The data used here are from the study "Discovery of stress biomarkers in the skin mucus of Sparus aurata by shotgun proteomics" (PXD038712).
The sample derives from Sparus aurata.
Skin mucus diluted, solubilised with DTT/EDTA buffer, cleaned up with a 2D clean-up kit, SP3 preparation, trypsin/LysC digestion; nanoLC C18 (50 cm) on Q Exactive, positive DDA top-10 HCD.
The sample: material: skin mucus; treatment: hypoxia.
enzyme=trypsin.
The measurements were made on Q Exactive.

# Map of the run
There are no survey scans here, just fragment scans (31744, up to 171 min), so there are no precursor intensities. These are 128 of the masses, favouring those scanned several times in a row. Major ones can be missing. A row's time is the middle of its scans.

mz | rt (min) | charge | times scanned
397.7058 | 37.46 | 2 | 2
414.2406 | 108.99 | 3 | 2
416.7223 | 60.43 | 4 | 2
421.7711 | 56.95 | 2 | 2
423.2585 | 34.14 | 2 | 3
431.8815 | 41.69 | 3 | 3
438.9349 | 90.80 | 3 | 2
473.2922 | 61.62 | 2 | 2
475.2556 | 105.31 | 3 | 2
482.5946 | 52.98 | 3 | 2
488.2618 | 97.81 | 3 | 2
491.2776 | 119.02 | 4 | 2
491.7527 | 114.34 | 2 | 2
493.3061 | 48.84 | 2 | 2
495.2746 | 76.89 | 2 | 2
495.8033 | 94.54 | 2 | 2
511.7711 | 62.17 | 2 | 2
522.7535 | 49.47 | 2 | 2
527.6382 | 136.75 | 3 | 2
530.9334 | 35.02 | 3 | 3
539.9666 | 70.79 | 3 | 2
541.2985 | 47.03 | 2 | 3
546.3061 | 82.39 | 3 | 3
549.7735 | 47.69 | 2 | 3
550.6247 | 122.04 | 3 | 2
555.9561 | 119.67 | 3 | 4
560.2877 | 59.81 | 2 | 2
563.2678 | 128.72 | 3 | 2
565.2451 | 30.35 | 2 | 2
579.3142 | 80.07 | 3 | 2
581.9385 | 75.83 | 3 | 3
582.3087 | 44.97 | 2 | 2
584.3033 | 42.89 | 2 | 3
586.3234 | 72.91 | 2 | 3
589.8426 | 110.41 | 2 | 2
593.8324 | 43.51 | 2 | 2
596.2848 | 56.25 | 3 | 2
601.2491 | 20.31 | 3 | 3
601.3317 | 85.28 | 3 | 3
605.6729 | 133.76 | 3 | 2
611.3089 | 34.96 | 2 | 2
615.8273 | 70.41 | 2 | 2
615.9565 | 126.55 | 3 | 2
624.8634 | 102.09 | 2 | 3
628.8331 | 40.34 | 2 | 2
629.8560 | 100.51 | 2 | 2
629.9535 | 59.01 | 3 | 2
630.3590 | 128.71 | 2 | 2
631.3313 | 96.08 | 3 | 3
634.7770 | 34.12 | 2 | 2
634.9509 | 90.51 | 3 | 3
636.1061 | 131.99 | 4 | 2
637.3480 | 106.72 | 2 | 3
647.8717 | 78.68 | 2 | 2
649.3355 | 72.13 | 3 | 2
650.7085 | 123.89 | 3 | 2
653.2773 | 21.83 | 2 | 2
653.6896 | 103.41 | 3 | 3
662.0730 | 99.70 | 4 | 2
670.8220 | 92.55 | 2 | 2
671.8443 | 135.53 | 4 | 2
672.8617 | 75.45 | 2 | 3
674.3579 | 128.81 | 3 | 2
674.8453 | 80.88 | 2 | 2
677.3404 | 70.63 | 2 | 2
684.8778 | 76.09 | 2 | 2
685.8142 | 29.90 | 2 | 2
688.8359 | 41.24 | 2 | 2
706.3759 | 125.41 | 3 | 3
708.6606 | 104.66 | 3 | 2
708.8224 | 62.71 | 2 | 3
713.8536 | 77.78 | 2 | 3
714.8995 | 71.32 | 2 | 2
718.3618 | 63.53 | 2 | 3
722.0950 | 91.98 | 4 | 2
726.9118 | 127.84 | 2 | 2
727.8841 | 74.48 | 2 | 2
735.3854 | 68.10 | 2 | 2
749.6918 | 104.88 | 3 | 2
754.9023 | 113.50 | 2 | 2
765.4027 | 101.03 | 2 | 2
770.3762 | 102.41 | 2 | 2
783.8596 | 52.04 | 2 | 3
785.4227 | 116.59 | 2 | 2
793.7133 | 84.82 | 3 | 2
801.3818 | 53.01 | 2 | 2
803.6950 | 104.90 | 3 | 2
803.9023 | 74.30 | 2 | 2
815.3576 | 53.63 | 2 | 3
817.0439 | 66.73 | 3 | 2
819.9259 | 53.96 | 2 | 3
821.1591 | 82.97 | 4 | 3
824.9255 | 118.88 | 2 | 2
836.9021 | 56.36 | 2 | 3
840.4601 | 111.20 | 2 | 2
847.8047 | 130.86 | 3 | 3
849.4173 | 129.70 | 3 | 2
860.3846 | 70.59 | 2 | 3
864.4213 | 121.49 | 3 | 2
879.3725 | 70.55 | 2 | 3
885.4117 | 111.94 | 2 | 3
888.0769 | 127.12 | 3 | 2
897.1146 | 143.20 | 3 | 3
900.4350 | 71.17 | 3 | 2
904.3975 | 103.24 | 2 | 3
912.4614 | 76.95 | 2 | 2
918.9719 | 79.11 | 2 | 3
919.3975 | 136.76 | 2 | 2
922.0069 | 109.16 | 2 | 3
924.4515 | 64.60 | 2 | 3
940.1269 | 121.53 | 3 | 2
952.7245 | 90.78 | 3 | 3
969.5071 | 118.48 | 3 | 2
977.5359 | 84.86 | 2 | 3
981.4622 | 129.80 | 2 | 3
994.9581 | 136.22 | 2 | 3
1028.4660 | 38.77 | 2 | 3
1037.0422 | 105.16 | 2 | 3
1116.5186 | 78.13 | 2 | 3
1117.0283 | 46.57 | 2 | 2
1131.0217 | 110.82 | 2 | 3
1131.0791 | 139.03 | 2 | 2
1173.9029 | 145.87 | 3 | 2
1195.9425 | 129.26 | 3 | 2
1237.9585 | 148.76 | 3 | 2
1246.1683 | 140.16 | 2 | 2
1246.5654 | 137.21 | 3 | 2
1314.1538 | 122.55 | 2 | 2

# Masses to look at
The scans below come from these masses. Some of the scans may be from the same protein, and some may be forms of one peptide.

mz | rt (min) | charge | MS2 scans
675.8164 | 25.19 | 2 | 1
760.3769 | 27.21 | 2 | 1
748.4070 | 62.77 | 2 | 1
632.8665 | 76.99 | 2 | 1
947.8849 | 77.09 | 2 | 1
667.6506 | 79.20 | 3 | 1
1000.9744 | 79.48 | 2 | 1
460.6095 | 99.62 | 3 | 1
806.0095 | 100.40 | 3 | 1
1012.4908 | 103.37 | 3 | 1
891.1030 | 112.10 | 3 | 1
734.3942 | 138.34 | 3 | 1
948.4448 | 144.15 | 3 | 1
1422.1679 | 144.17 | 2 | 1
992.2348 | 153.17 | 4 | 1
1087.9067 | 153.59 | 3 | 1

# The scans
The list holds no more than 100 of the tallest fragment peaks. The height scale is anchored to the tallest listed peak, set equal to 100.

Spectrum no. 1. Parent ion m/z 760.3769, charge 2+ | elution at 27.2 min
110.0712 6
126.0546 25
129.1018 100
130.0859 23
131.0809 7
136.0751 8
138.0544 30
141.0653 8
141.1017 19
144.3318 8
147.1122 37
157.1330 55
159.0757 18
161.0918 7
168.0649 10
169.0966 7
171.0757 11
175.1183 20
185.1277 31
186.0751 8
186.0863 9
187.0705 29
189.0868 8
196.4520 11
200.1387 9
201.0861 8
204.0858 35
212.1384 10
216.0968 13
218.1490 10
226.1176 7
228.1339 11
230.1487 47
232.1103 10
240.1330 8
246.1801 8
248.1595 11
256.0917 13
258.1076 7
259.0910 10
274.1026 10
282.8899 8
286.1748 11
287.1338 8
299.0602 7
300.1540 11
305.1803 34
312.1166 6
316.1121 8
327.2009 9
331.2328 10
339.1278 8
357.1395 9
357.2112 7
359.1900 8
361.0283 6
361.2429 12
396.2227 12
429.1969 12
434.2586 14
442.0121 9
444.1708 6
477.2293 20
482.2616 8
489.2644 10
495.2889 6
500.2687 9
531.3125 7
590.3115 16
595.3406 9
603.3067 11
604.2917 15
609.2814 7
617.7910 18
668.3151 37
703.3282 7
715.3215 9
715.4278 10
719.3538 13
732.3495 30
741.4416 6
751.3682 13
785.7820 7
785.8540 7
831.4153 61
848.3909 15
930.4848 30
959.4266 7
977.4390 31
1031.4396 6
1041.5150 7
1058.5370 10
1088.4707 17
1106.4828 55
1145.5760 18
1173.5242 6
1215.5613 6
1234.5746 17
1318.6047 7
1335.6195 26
Peptide call: AITKEEEELGDGTK
Confidence: almost certain, 99%
Source protein: Uncharacterized LOC115580108 (cntf, A0A671X2V2)
Annotation:
ion	m/z
y1-H2O	129.10
y1-NH3	130.09
y1	147.11
a2	157.13
b2	185.13
y2-H2O	230.15
y2	248.16
int DGT-H2O	256.09
int DGT	274.10
b3	286.17
int ELG	300.15
y3	305.18
int TKE	359.19
int EELG	429.20
y5	477.23
y6	590.31
y11-NH3++	609.28
y11++	617.79
y12++	668.32
y7	719.35
p-H2O++	751.37
y8	848.39
y9-H2O	959.43
y9	977.44
y10-H2O	1088.47
y10	1106.48
b11	1215.56
y11	1234.57
y12-NH3	1318.60
y12	1335.62

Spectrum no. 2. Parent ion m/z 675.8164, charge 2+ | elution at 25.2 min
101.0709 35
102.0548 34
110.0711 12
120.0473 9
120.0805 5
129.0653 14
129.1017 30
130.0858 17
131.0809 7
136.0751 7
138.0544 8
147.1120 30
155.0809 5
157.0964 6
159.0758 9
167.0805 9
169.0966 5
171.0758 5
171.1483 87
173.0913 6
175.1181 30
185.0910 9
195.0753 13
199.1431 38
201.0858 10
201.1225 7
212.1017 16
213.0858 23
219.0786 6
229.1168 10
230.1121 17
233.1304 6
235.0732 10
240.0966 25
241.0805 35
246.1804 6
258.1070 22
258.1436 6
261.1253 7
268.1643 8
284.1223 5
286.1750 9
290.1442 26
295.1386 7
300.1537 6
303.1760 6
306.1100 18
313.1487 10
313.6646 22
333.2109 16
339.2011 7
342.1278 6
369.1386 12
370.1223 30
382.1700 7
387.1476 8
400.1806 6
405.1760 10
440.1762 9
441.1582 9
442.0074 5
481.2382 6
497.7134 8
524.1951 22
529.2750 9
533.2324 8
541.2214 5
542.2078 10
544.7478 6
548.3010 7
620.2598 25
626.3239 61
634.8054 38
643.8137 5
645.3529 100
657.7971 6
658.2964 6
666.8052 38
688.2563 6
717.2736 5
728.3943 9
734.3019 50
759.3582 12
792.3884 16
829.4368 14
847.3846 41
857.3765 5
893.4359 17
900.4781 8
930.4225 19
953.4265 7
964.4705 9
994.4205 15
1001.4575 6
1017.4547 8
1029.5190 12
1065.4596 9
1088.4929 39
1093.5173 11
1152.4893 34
Peptide call: VVSAM(+15.99)INSQDDR
Confidence: almost certain, 99%
Source protein: Protein-glutamine gamma-glutamyltransferase 2 (A0A671URP0)
Annotation:
ion	m/z
imm Q	101.07
a2	171.15
y1	175.12
b2	199.14
int VSA	258.14
b3-H2O	268.16
b3	286.18
y2	290.14
int SAM(+15.99)	306.11
b4-H2O	339.20
int VSAM(+15.99)	405.18
y8++	497.71
y4	533.23
y5	620.26
p-CH4SO++	643.81
p-H2O++	666.81
y6-NH3	717.27
y6	734.30
y7	847.38
y8-CH4SO	930.42
y8	994.42
y9-CH4SO	1001.46
y9	1065.46
y10-CH4SO	1088.49
y10	1152.49
Further peaks fit a co-eluting peptide: QEEATM(+15.99)PSQSVK, 2+, precursor 675.81. Ions: y1 147.11, y2 246.18, b2 258.11, y3 333.21, b3 387.15, y5 548.30, y6 645.35, y7 792.39, y8 893.44, y9 964.47, y10 1093.52

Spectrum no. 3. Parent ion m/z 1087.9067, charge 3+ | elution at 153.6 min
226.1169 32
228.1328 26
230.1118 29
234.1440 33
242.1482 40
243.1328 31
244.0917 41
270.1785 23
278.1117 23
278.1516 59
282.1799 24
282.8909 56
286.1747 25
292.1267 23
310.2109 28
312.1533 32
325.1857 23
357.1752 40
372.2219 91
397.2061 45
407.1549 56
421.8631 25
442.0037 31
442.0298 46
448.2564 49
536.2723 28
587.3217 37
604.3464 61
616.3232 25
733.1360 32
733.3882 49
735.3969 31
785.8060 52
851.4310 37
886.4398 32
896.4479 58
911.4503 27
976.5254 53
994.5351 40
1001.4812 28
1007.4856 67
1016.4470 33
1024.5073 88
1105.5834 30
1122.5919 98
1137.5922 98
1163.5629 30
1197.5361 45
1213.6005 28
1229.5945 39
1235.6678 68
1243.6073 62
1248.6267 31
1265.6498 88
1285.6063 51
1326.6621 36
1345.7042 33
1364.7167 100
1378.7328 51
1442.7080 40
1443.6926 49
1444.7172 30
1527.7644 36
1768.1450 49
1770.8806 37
Peptide call: LMGVHLETLQLEYQDLLQLQYEGVAVMK
Confidence: almost certain, 99%
Source protein: IQ motif containing GTPase activating protein 1 (IQGAP1, A0A671W1W4)
Annotation:
ion	m/z
int GVA	228.13
int LQ	242.15
int LE	243.13
int QD	244.09
int VAV	270.18
y2	278.15
int YQ	292.13
int QDL	357.18
int YQD	407.15
y4	448.26
y6-NH3	587.32
y6	604.35
y7	733.39
y8	896.45
b9-H2O	976.53
b9	994.54
y9-NH3	1007.49
y9	1024.51
b10	1122.59
y10	1137.59
b11	1235.67
y11-NH3	1248.63
y11	1265.65
b12	1364.72
y12	1378.73

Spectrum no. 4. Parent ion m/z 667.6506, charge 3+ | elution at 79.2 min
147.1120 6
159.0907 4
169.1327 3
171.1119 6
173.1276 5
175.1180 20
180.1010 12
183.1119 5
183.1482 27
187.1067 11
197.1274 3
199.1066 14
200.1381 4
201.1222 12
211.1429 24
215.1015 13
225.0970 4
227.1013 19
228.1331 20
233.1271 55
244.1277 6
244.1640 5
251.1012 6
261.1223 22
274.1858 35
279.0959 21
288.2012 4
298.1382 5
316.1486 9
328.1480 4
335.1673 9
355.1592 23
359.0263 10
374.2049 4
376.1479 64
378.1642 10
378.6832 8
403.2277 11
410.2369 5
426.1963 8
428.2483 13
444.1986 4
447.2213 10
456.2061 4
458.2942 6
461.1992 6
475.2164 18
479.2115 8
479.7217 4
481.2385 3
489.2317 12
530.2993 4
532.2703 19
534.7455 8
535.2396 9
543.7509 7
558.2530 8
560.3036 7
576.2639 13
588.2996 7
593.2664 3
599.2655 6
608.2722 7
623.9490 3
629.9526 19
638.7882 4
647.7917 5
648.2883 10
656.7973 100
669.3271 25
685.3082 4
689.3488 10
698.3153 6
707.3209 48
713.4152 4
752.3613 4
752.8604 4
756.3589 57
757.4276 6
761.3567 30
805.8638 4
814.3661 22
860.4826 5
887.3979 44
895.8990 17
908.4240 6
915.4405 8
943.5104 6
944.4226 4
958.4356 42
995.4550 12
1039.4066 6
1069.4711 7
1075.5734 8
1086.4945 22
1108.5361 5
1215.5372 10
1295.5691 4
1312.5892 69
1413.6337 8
Peptide call: LPYDVTPEQAMSHEEVR
Confidence: almost certain, 99%
Source protein: IQ motif containing GTPase activating protein 1 (IQGAP1, A0A671W1W4)
Annotation:
ion	m/z
int TP-CO	171.11
int VT-CO	173.13
y1	175.12
int VT-H2O	183.11
a2	183.15
int DV-CO	187.11
int TP	199.11
int VT	201.12
b2	211.14
int DV	215.10
int SH	225.10
int PE	227.10
int PY-CO	233.13
int YD-CO	251.10
int PY	261.12
y2	274.19
int YD	279.10
int DVT-H2O	298.14
int DVT	316.15
int TPE	328.15
y5++	335.17
int PEQ	355.16
b3	374.20
int PYD	376.15
int YDV	378.16
y6++	378.68
y3	403.23
int PEQA	426.20
y7++	444.20
int TPEQ	456.21
int PYDV	475.22
int YDVT	479.21
y8++	479.72
b4	489.23
y4	532.27
y9-H2O++	534.75
y9-NH3++	535.24
y9++	543.75
a5	560.30
int PYDVT	576.26
b5	588.30
y10-H2O++	599.27
y10++	608.27
y16+++	629.95
y11-H2O++	647.79
y11-NH3++	648.29
y11++	656.80
y5	669.33
b6	689.35
y12-H2O++	698.32
y12++	707.32
y6	756.36
y14++	814.37
y7	887.40
y15++	895.90
b8	915.44
y16++	944.42
y8	958.44
y9-NH3	1069.47
y9	1086.49
y10	1215.54
y11-NH3	1295.57
y11	1312.59
y12	1413.63

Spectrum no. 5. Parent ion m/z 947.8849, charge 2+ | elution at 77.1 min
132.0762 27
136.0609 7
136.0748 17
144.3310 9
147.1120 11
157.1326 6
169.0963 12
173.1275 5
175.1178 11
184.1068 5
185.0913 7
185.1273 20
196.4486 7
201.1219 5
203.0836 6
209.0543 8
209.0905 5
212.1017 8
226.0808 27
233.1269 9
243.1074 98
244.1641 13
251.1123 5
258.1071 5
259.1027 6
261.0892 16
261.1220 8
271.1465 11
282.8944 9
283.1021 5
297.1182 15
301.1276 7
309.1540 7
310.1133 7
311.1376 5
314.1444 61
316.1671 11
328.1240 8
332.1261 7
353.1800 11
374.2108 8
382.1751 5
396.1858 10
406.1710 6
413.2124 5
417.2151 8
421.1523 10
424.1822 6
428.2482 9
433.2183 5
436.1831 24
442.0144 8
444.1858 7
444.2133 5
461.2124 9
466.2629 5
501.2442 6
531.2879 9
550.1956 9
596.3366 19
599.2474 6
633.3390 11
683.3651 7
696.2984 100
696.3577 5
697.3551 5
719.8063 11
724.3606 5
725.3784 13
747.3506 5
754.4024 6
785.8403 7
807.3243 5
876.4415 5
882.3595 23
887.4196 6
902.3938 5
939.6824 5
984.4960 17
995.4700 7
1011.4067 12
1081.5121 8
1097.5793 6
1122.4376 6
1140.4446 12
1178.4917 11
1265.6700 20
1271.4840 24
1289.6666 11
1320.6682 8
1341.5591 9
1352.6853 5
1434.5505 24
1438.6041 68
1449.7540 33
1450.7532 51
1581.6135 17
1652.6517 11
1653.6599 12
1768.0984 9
Peptide call: NQAFYMEEGEPYC(+57.02)EK
Confidence: almost certain, 99%
Source protein: PDZ and LIM domain protein 7 (PDLIM7, A0A671UTD6)
Annotation:
ion	m/z
imm Y	136.07
y1	147.11
b2-NH3	226.08
b2	243.11
b3-NH3	297.12
b3	314.14
int AFY	382.18
int PYC(+57.02)	421.15
a4	433.22
y3	436.18
b4-NH3	444.19
b4	461.21
int EPYC(+57.02)	550.20
y4	599.25
y5	696.30
y6-H2O	807.32
y7	882.36
y8	1011.41
y9-H2O	1122.44
y9	1140.44
y10	1271.48
y11	1434.55
y12	1581.61
y13	1652.65
y13 13C	1653.66
Further peaks fit a co-eluting peptide: IAMEPSPALTEASPAPSPK, 2+, precursor 947.48. Ions: b2 185.13, y2 244.16, b3 316.17, y4 428.25, y6 596.34, y7 683.37, y8 754.40, y10 984.50, y11 1097.58, y13 1265.67, y15 1449.75

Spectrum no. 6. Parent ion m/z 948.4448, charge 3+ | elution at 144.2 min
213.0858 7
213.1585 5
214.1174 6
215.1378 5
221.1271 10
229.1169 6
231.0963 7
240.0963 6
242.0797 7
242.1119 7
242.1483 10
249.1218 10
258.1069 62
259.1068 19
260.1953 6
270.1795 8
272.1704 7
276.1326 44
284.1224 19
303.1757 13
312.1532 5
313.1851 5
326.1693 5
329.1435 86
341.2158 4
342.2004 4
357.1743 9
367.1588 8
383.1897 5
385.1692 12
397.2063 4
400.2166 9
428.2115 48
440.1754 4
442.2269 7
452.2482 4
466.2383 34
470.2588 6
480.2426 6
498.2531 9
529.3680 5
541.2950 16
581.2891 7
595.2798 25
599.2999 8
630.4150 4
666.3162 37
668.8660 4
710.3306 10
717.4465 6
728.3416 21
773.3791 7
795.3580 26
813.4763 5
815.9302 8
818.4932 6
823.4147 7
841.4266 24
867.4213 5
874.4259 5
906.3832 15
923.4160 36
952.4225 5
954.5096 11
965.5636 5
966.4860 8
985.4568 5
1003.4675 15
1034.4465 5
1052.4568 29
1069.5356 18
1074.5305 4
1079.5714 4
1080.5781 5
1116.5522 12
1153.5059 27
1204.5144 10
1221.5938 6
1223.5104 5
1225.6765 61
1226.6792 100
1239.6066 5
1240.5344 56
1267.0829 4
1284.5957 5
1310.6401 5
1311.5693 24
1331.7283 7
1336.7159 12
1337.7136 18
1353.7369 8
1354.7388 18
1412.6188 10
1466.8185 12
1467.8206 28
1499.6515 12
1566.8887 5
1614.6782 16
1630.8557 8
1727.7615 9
Peptide call: FQPGETLTEILDSTASTEQEAEYQR
Confidence: almost certain, 99%
Source protein: IQ motif containing GTPase activating protein 1 (IQGAP1, A0A671W1W4)
Annotation:
ion	m/z
b2-NH3	259.11
b2	276.13
int PGE	284.12
y2	303.18
int QEA	329.14
int ILD	342.20
int PGET	385.17
y3	466.24
int PGETL	498.25
y4	595.28
int PGETLT	599.30
y5	666.32
b7	773.38
y6	795.36
b8	874.43
y7-NH3	906.38
y7	923.42
b9	1003.47
y8-H2O	1034.45
y8	1052.46
b10	1116.55
y9	1153.51
y10-NH3	1223.51
y10	1240.53
y23++	1284.60
y11	1311.57
y12	1412.62
y13	1499.65
y14	1614.68
y15	1727.76

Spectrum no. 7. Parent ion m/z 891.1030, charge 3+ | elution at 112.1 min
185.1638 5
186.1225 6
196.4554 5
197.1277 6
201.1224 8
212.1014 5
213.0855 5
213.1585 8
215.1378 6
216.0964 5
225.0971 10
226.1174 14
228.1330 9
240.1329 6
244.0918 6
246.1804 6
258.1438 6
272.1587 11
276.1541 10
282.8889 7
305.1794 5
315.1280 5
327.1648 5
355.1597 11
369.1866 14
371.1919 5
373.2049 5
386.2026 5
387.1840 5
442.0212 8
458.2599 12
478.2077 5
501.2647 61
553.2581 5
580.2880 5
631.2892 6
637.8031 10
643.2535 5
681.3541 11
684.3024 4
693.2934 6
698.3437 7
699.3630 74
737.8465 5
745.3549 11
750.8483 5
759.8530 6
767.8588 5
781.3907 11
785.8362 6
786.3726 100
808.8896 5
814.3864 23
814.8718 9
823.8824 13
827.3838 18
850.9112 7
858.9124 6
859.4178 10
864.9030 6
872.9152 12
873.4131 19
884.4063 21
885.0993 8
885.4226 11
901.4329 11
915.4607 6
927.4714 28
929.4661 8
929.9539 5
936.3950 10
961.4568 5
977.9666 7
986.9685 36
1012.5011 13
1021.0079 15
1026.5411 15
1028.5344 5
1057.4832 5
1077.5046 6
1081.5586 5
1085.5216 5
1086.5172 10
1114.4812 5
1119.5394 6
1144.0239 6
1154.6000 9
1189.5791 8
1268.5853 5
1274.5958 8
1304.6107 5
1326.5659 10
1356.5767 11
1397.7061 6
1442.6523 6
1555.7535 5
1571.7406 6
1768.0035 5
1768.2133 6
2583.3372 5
Peptide call: RPDLSEEGKFDGWQVLDPTPQEK
Confidence: almost certain, 99%
Source protein: Protein-glutamine gamma-glutamyltransferase 2 (A0A671URP0)
Annotation:
ion	m/z
int VL-CO	185.16
int GK	186.12
int LS	201.12
int PD	213.09
int VL	213.16
int PQ	226.12
int QV	228.13
y2-H2O	258.14
y2	276.15
int TPQ	327.16
int PQE	355.16
b3	369.19
y3-H2O	386.20
y3-NH3	387.18
y4	501.26
int PTPQE	553.26
b10++	580.29
b11++	637.80
y6-H2O	681.35
b6	698.34
y6	699.36
y7	814.39
b14-NH3++	814.87
b7	827.38
b15++	872.92
b15++ 13C	873.41
b8	884.41
p-H2O+++	885.10
p-NH3+++	885.42
y8	927.47
b17-H2O++	977.97
b17++	986.97
b9	1012.50
y9	1026.54
b19-NH3++	1077.50
y19-H2O++	1086.52
y10	1154.60
b21-H2O++	1189.58
b11	1274.60
y12	1397.71

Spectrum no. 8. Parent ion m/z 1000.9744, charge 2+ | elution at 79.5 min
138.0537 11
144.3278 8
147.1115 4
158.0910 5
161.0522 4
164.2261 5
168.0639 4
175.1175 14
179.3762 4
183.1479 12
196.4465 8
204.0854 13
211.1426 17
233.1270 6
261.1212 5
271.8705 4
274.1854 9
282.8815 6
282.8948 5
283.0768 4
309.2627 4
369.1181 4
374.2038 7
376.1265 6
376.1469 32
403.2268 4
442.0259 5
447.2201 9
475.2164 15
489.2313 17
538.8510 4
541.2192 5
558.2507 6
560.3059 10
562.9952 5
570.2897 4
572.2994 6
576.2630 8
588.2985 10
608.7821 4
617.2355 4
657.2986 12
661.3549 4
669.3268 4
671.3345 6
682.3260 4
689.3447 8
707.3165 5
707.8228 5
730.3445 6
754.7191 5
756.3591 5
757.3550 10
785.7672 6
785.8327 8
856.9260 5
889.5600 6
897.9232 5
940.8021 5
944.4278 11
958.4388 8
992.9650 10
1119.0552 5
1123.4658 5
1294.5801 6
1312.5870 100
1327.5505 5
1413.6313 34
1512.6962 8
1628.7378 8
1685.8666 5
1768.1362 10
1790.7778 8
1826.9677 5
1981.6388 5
Same neutral mass as scan 4, in a different charge state and at about the same time. Shared peaks include that scan's y3, y5, y6, y8, y11, y12, y12++ and y16++.
Peptide call: LPYDVTPEQAMSHEEVR
Confidence: almost certain, 99%
Source protein: IQ motif containing GTPase activating protein 1 (IQGAP1, A0A671W1W4)
Annotation:
ion	m/z
y1-NH3	158.09
y1	175.12
a2	183.15
b2	211.14
int PY-CO	233.13
int PY	261.12
y2	274.19
b3	374.20
int PYD	376.15
y3	403.23
int PYDV	475.22
b4	489.23
a5	560.31
b5-H2O	570.29
int PYDVT	576.26
b5	588.30
a6	661.35
y5	669.33
b6-H2O	671.33
b6	689.34
y12++	707.32
y12++ 13C	707.82
y6	756.36
y16++	944.43
y8	958.44
y11-H2O	1294.58
y11	1312.59
y12	1413.63
y13	1512.70
y15	1790.78

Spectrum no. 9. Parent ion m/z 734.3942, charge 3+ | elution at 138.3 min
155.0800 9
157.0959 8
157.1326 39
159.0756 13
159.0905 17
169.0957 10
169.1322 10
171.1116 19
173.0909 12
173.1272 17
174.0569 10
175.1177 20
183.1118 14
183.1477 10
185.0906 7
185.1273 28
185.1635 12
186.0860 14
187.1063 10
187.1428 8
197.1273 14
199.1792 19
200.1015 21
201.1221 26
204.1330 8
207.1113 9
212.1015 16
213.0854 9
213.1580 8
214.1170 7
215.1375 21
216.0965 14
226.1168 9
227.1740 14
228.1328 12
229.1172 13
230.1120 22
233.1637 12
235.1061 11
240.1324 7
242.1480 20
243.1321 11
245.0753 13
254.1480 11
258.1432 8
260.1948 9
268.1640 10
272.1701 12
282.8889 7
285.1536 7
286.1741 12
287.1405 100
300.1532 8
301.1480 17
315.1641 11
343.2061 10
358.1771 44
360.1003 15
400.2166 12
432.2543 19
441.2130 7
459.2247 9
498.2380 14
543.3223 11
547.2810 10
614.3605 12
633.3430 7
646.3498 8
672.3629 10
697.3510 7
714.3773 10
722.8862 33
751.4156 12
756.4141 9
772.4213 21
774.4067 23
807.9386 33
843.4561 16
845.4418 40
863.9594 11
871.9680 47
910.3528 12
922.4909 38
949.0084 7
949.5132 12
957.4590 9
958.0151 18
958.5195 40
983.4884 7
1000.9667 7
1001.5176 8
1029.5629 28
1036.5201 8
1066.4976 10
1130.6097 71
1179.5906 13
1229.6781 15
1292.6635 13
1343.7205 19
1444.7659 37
Peptide call: (+42.01)-MLATGAAVTNVTALAQVDREK
Confidence: almost certain, 99%
Source protein: CCR4-NOT transcription complex subunit 9 (CNOT9, A0A671U6L6)
Annotation:
ion	m/z
int AT-H2O	155.08
int LA-CO	157.13
int TG	159.08
int AV	171.11
int AT	173.09
int VT-CO	173.13
b1	174.06
int VT-H2O	183.11
int LA	185.13
int AQ	200.10
int VT	201.12
int ATG-H2O	212.10
int NV	214.12
int TN	216.10
int QV	228.13
int ATG	230.11
int AAV	242.15
y2-H2O	258.14
int LAT-H2O	268.16
int LAT	286.17
b2	287.14
int ATGA	301.15
y5-NH3++	315.16
b3	358.18
y3	432.25
b4-H2O	441.21
b4	459.22
b5-H2O	498.24
y4	547.28
y5	646.35
y12++	672.36
y13-NH3++	714.38
y13++	722.89
y14++	772.42
y6	774.41
y15++	807.94
y16++	843.46
y7	845.44
y17++	871.97
y18++	922.49
y19-H2O++	949.01
y19-H2O++ 13C	949.51
y19++	958.02
y8	958.52
y9	1029.56
y10	1130.61
y11	1229.68
y12	1343.72
y13	1444.77

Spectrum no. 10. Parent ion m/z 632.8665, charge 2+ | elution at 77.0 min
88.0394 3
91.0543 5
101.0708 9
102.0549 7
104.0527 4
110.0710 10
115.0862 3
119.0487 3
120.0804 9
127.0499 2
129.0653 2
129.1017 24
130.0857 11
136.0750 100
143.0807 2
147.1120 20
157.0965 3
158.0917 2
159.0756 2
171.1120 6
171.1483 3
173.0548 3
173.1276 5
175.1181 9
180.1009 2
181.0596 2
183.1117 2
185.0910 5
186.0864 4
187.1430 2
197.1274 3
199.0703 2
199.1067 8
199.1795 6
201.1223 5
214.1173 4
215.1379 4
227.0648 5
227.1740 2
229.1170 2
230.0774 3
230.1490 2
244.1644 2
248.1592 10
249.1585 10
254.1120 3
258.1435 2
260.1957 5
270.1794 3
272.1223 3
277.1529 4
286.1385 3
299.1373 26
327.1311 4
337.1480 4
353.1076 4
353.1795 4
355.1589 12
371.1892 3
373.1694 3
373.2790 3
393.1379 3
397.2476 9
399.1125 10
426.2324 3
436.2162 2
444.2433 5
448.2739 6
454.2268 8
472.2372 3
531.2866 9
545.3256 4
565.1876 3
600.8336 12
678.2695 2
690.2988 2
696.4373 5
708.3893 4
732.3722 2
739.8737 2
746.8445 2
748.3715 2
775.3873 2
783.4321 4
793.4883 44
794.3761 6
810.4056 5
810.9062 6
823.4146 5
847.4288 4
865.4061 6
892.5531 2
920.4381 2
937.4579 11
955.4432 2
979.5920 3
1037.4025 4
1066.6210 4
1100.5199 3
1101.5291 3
Peptide call: TPSSVPPLLTPR
Confidence: almost certain, 99%
Source protein: IkappaB kinase (IKBKB, A0A671YHB7)
Annotation:
ion	m/z
y1-NH3	158.09
a2	171.11
y1	175.12
b2	199.11
a3	258.14
b3	286.14
b4-H2O	355.16
b4	373.17
y7++	397.25
a5	444.24
b5-H2O	454.23
b5	472.24
y6	696.44
y7	793.49
y8	892.55
y9	979.59
y10	1066.62

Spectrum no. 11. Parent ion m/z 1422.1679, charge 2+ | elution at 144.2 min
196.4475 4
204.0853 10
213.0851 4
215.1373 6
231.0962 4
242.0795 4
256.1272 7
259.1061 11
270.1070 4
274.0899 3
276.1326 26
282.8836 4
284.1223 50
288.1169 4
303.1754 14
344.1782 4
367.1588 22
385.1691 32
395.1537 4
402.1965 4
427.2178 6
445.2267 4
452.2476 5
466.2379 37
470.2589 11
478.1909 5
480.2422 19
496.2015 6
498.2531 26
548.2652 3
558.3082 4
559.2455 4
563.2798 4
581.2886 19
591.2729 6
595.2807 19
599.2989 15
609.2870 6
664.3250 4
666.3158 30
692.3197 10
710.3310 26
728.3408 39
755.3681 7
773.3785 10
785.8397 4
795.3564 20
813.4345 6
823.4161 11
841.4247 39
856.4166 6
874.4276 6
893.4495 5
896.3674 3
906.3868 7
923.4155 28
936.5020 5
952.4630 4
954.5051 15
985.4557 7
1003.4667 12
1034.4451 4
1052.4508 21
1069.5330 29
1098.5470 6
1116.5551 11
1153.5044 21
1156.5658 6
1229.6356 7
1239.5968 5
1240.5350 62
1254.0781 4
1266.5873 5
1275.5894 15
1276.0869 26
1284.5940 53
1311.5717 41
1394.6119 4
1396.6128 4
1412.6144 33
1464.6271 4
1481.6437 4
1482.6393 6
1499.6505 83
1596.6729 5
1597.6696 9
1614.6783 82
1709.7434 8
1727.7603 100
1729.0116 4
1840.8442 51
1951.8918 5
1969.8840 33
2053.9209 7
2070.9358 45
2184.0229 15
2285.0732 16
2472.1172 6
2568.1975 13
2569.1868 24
The same neutral mass as scan 6, in a different charge state and at about the same time. The peaks in common include scan 6's y9, y10, y11, y12, y13, y14, y15 and y23++.
Peptide call: FQPGETLTEILDSTASTEQEAEYQR
Confidence: almost certain, 99%
Source protein: IQ motif containing GTPase activating protein 1 (IQGAP1, A0A671W1W4)
Annotation:
ion	m/z
int ET-H2O	213.09
int TL	215.14
int ET	231.10
b2-NH3	259.11
int GET-H2O	270.11
b2	276.13
int PGE	284.12
int GET	288.12
y2	303.18
int ETL	344.18
int PGET	385.17
int ETLT	445.23
y3	466.24
int PGETL	498.25
b5	559.25
y4	595.28
int PGETLT	599.30
y5	666.32
b7-H2O	755.37
b7	773.38
y6	795.36
b8-H2O	856.42
b8	874.43
y7-NH3	906.39
y7	923.42
y17++	985.46
b9	1003.47
y8-H2O	1034.45
y8	1052.45
b10-H2O	1098.55
b10	1116.56
y9	1153.50
b11	1229.64
y10	1240.54
y23-H2O++	1275.59
y23-NH3++	1276.09
y23++	1284.59
y11	1311.57
y12-H2O	1394.61
y12	1412.61
y13-H2O	1481.64
y13-H2O 13C	1482.64
y13	1499.65
y14-H2O	1596.67
y14	1614.68
y15-H2O	1709.74
y15	1727.76
y16	1840.84
y17-H2O	1951.89
y17	1969.88
y18-NH3	2053.92
y18	2070.94
y19	2184.02
y20	2285.07
y23	2568.20
y23 13C	2569.19

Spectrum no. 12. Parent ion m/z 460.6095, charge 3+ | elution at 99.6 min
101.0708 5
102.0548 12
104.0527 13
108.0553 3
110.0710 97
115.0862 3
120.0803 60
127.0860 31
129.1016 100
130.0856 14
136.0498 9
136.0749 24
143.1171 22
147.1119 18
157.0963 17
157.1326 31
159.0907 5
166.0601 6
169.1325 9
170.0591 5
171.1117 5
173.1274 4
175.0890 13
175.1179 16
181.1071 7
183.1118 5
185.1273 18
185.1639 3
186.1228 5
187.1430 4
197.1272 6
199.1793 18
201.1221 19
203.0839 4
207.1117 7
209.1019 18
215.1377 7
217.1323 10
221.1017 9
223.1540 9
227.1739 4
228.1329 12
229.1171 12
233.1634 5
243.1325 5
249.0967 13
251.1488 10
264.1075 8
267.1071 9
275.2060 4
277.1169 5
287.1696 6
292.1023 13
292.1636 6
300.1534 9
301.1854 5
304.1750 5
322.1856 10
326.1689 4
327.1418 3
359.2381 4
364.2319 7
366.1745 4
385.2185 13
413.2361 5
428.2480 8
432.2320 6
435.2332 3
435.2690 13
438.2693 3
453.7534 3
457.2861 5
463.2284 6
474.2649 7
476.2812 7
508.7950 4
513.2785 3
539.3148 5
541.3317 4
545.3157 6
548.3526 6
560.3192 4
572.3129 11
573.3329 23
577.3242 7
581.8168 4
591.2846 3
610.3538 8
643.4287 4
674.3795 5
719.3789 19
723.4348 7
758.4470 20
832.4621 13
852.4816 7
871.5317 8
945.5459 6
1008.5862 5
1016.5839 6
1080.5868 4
Peptide call: LLHAILFDRPGK
Confidence: almost certain, 99%
Source protein: DEK proto-oncogene (dek, A0A671VL76)
Annotation:
ion	m/z
imm H	110.07
imm F	120.08
y1-H2O	129.10
y1-NH3	130.09
y1	147.11
y2-H2O	186.12
a2	199.18
b2	227.17
y3	301.19
int LHA	322.19
b3	364.23
y10+++	385.22
b4	435.27
y4	457.29
y9++	508.80
b5	548.35
y5	572.31
y10++	577.32
b6-H2O	643.43
y6	719.38
y7	832.46
y8	945.55
y9	1016.58

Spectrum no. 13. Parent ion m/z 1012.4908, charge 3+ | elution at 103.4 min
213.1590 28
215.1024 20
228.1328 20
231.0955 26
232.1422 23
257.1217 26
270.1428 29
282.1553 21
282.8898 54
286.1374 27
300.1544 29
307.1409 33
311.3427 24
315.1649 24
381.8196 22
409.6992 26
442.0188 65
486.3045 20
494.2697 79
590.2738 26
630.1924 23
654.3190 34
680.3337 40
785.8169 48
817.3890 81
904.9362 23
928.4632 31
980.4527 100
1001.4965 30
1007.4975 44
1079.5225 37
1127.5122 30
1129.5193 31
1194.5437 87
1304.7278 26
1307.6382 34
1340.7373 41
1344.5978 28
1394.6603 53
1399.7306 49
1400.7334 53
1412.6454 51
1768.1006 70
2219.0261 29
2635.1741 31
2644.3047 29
Peptide call: VITNYQSAHDVDANLSIDVYHADYGVR
Confidence: highly likely, 90%
Source protein: Protein-glutamine gamma-glutamyltransferase 2 (A0A671URP0)
Annotation:
ion	m/z
b2	213.16
int VDA	286.14
int NLS	315.16
y4	494.27
y11++	654.32
y6	680.33
y7	817.39
y8	980.45
y9	1079.52
b10	1129.52
y10	1194.54
y11	1307.64
b24-NH3++	1344.60
y12	1394.66
b20	2219.03

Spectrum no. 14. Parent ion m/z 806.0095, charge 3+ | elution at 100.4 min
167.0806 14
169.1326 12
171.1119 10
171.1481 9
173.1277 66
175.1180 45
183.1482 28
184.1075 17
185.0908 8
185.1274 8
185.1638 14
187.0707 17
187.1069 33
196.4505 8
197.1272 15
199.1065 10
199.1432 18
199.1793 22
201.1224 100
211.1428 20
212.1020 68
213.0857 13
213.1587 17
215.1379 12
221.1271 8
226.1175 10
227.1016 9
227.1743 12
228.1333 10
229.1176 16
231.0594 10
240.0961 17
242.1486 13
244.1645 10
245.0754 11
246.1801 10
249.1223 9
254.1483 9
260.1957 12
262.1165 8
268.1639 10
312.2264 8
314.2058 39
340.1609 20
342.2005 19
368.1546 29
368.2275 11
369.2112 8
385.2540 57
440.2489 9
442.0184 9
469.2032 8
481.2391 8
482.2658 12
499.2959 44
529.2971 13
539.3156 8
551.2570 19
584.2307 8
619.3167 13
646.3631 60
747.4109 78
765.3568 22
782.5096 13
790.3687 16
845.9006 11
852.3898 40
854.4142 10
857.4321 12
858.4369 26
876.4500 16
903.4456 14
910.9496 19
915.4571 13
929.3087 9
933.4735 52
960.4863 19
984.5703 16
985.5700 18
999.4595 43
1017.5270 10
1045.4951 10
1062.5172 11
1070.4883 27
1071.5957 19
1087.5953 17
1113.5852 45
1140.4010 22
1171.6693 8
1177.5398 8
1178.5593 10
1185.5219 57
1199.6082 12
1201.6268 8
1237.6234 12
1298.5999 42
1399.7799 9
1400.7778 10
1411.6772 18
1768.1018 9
Peptide call: DVPNPNQEDDDDEGETFNPLR
Confidence: almost certain, 99%
Source protein: Nuclear cap binding protein subunit 1 (NCBP1, A0A671UH97)
Annotation:
ion	m/z
y1	175.12
a2	187.11
int PNQ	340.16
y3-NH3	368.23
y3	385.25
int PNQE	469.20
y4-NH3	482.27
y4	499.30
int PNPNQ	551.26
int PNQED	584.23
y5	646.36
y6	747.41
y7-H2O	858.44
y7	876.45
y8-H2O	915.46
y8	933.47
y9-NH3	1045.50
y9	1062.52
y10	1177.54
Further peaks fit a co-eluting peptide: TVILDAFSSSSEEVK, 2+, precursor 806.41. Ions: b2 201.12, y2 246.18, b3 314.21, y7 765.36, y8 852.39, y9 999.46, y10 1070.49, y11 1185.52, y12 1298.60

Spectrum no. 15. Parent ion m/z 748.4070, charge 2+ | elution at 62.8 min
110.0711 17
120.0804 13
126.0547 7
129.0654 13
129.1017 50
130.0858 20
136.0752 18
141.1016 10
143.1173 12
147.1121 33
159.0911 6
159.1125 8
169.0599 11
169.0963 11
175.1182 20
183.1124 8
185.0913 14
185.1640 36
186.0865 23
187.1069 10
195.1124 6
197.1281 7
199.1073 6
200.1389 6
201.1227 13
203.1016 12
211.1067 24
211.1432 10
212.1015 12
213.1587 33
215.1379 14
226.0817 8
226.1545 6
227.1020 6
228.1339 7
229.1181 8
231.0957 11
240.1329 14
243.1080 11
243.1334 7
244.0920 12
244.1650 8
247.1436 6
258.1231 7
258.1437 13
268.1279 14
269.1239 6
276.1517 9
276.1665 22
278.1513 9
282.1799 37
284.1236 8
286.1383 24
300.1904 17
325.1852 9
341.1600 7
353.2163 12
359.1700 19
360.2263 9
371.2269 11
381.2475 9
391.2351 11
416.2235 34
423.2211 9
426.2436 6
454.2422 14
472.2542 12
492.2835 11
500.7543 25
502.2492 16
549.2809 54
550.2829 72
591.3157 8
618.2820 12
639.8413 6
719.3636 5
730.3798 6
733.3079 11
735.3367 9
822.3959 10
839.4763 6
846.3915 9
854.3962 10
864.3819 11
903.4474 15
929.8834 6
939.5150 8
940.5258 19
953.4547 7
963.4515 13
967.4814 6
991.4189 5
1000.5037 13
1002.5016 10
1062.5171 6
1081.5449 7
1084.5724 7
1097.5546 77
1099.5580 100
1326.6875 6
Peptide call: LVSVPPPSSQLDTR
Confidence: almost certain, 99%
Source protein: Uncharacterized LOC115580108 (cntf, A0A671X2V2)
Annotation:
ion	m/z
y1	175.12
a2	185.16
b2	213.16
y2	276.17
b3-H2O	282.18
b3	300.19
b4-H2O	381.25
int VPPP	391.24
y9++	500.75
y10++	549.28
y6	719.36
y8	903.45
y9	1000.50
y10	1097.55

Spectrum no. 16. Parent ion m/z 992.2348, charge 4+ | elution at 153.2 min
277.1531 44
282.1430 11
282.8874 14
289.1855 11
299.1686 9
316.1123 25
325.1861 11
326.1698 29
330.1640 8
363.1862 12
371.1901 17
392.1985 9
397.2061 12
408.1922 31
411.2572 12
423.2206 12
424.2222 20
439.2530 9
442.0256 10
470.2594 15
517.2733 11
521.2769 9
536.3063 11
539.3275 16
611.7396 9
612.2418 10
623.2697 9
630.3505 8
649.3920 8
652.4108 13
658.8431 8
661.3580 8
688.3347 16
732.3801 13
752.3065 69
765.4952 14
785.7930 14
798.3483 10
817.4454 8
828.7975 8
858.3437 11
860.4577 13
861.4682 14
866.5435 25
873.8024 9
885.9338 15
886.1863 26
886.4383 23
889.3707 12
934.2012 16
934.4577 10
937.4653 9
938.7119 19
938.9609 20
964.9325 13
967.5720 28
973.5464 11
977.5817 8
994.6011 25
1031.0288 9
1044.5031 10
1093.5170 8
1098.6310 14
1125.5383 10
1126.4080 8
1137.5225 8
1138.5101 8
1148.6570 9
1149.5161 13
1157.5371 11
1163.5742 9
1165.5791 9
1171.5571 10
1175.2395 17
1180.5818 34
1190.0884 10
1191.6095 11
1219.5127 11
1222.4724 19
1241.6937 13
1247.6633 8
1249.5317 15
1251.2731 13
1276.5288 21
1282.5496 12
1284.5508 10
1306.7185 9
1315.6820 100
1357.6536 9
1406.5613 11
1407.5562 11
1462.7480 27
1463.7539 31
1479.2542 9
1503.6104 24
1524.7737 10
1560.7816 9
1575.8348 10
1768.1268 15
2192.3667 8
Peptide call: DVPNPNQEDDDDEGETFNPLRVDVFLQTLLHLAAK with an M+1 precursor
Confidence: about even, 45%
Other candidates: DVPNPN(+0.98)QEDDDDEGETFNPLRVDVFLQTLLHLAAK, less likely, 15%; DVPN(+0.98)PNQEDDDDEGETFNPLRVDVFLQTLLHLAAK, less likely, 10%; DVPNPNQEDDDDEGETFN(+0.98)PLRVDVFLQTLLHLAAK, less likely, 5%
Source protein: Nuclear cap binding protein subunit 1 (NCBP1, A0A671UH97), if the peptide is right
Annotation (best match):
ion	m/z
y3	289.19
y5	539.33
y6	652.41
y7	765.50
y8	866.54
y17++	967.57
y9-NH3	977.58
y9	994.60
y20++	1148.66
y31+++	1180.58
y22++	1241.69

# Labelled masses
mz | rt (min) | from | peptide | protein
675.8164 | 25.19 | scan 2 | VVSAM(+15.99)INSQDDR | Protein-glutamine gamma-glutamyltransferase 2 (A0A671URP0)
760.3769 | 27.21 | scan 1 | AITKEEEELGDGTK | cntf
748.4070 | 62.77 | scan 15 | LVSVPPPSSQLDTR | cntf
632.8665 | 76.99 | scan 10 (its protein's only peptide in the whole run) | TPSSVPPLLTPR | IKBKB (rests on one peptide)
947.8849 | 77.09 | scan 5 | NQAFYMEEGEPYC(+57.02)EK | PDLIM7
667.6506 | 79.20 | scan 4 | LPYDVTPEQAMSHEEVR | IQGAP1
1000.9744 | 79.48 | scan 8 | LPYDVTPEQAMSHEEVR | IQGAP1
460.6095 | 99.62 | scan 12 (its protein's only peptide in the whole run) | LLHAILFDRPGK | dek (rests on one peptide)
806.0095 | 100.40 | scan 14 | DVPNPNQEDDDDEGETFNPLR | NCBP1
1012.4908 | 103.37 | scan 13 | VITNYQSAHDVDANLSIDVYHADYGVR | Protein-glutamine gamma-glutamyltransferase 2 (A0A671URP0)
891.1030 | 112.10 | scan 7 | RPDLSEEGKFDGWQVLDPTPQEK | Protein-glutamine gamma-glutamyltransferase 2 (A0A671URP0)
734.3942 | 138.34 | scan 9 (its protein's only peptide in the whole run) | (+42.01)-MLATGAAVTNVTALAQVDREK | CNOT9 (rests on one peptide)
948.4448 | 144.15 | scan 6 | FQPGETLTEILDSTASTEQEAEYQR | IQGAP1
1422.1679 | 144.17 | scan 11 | FQPGETLTEILDSTASTEQEAEYQR | IQGAP1
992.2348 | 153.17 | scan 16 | DVPNPNQEDDDDEGETFNPLRVDVFLQTLLHLAAK with an M+1 precursor (only a guess) | NCBP1, if the peptide is right
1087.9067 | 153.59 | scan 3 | LMGVHLETLQLEYQDLLQLQYEGVAVMK | IQGAP1

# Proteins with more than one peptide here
- Scans 1 and 15: 2 peptides of Uncharacterized LOC115580108 (cntf, A0A671X2V2). These scans cover residues 57-70 and 90-103 of its 202 residues.
- Scans 2, 7 and 13: 3 peptides of Protein-glutamine gamma-glutamyltransferase 2 (A0A671URP0). These scans cover residues 228-239, 302-328 and 349-371 of its 460 residues.
- Scans 3, 4, 6, 8 and 11: 3 peptides of IQ motif containing GTPase activating protein 1 (IQGAP1, A0A671W1W4). These scans cover residues 1109-1125, 1395-1419 and 1603-1630 of its 1653 residues.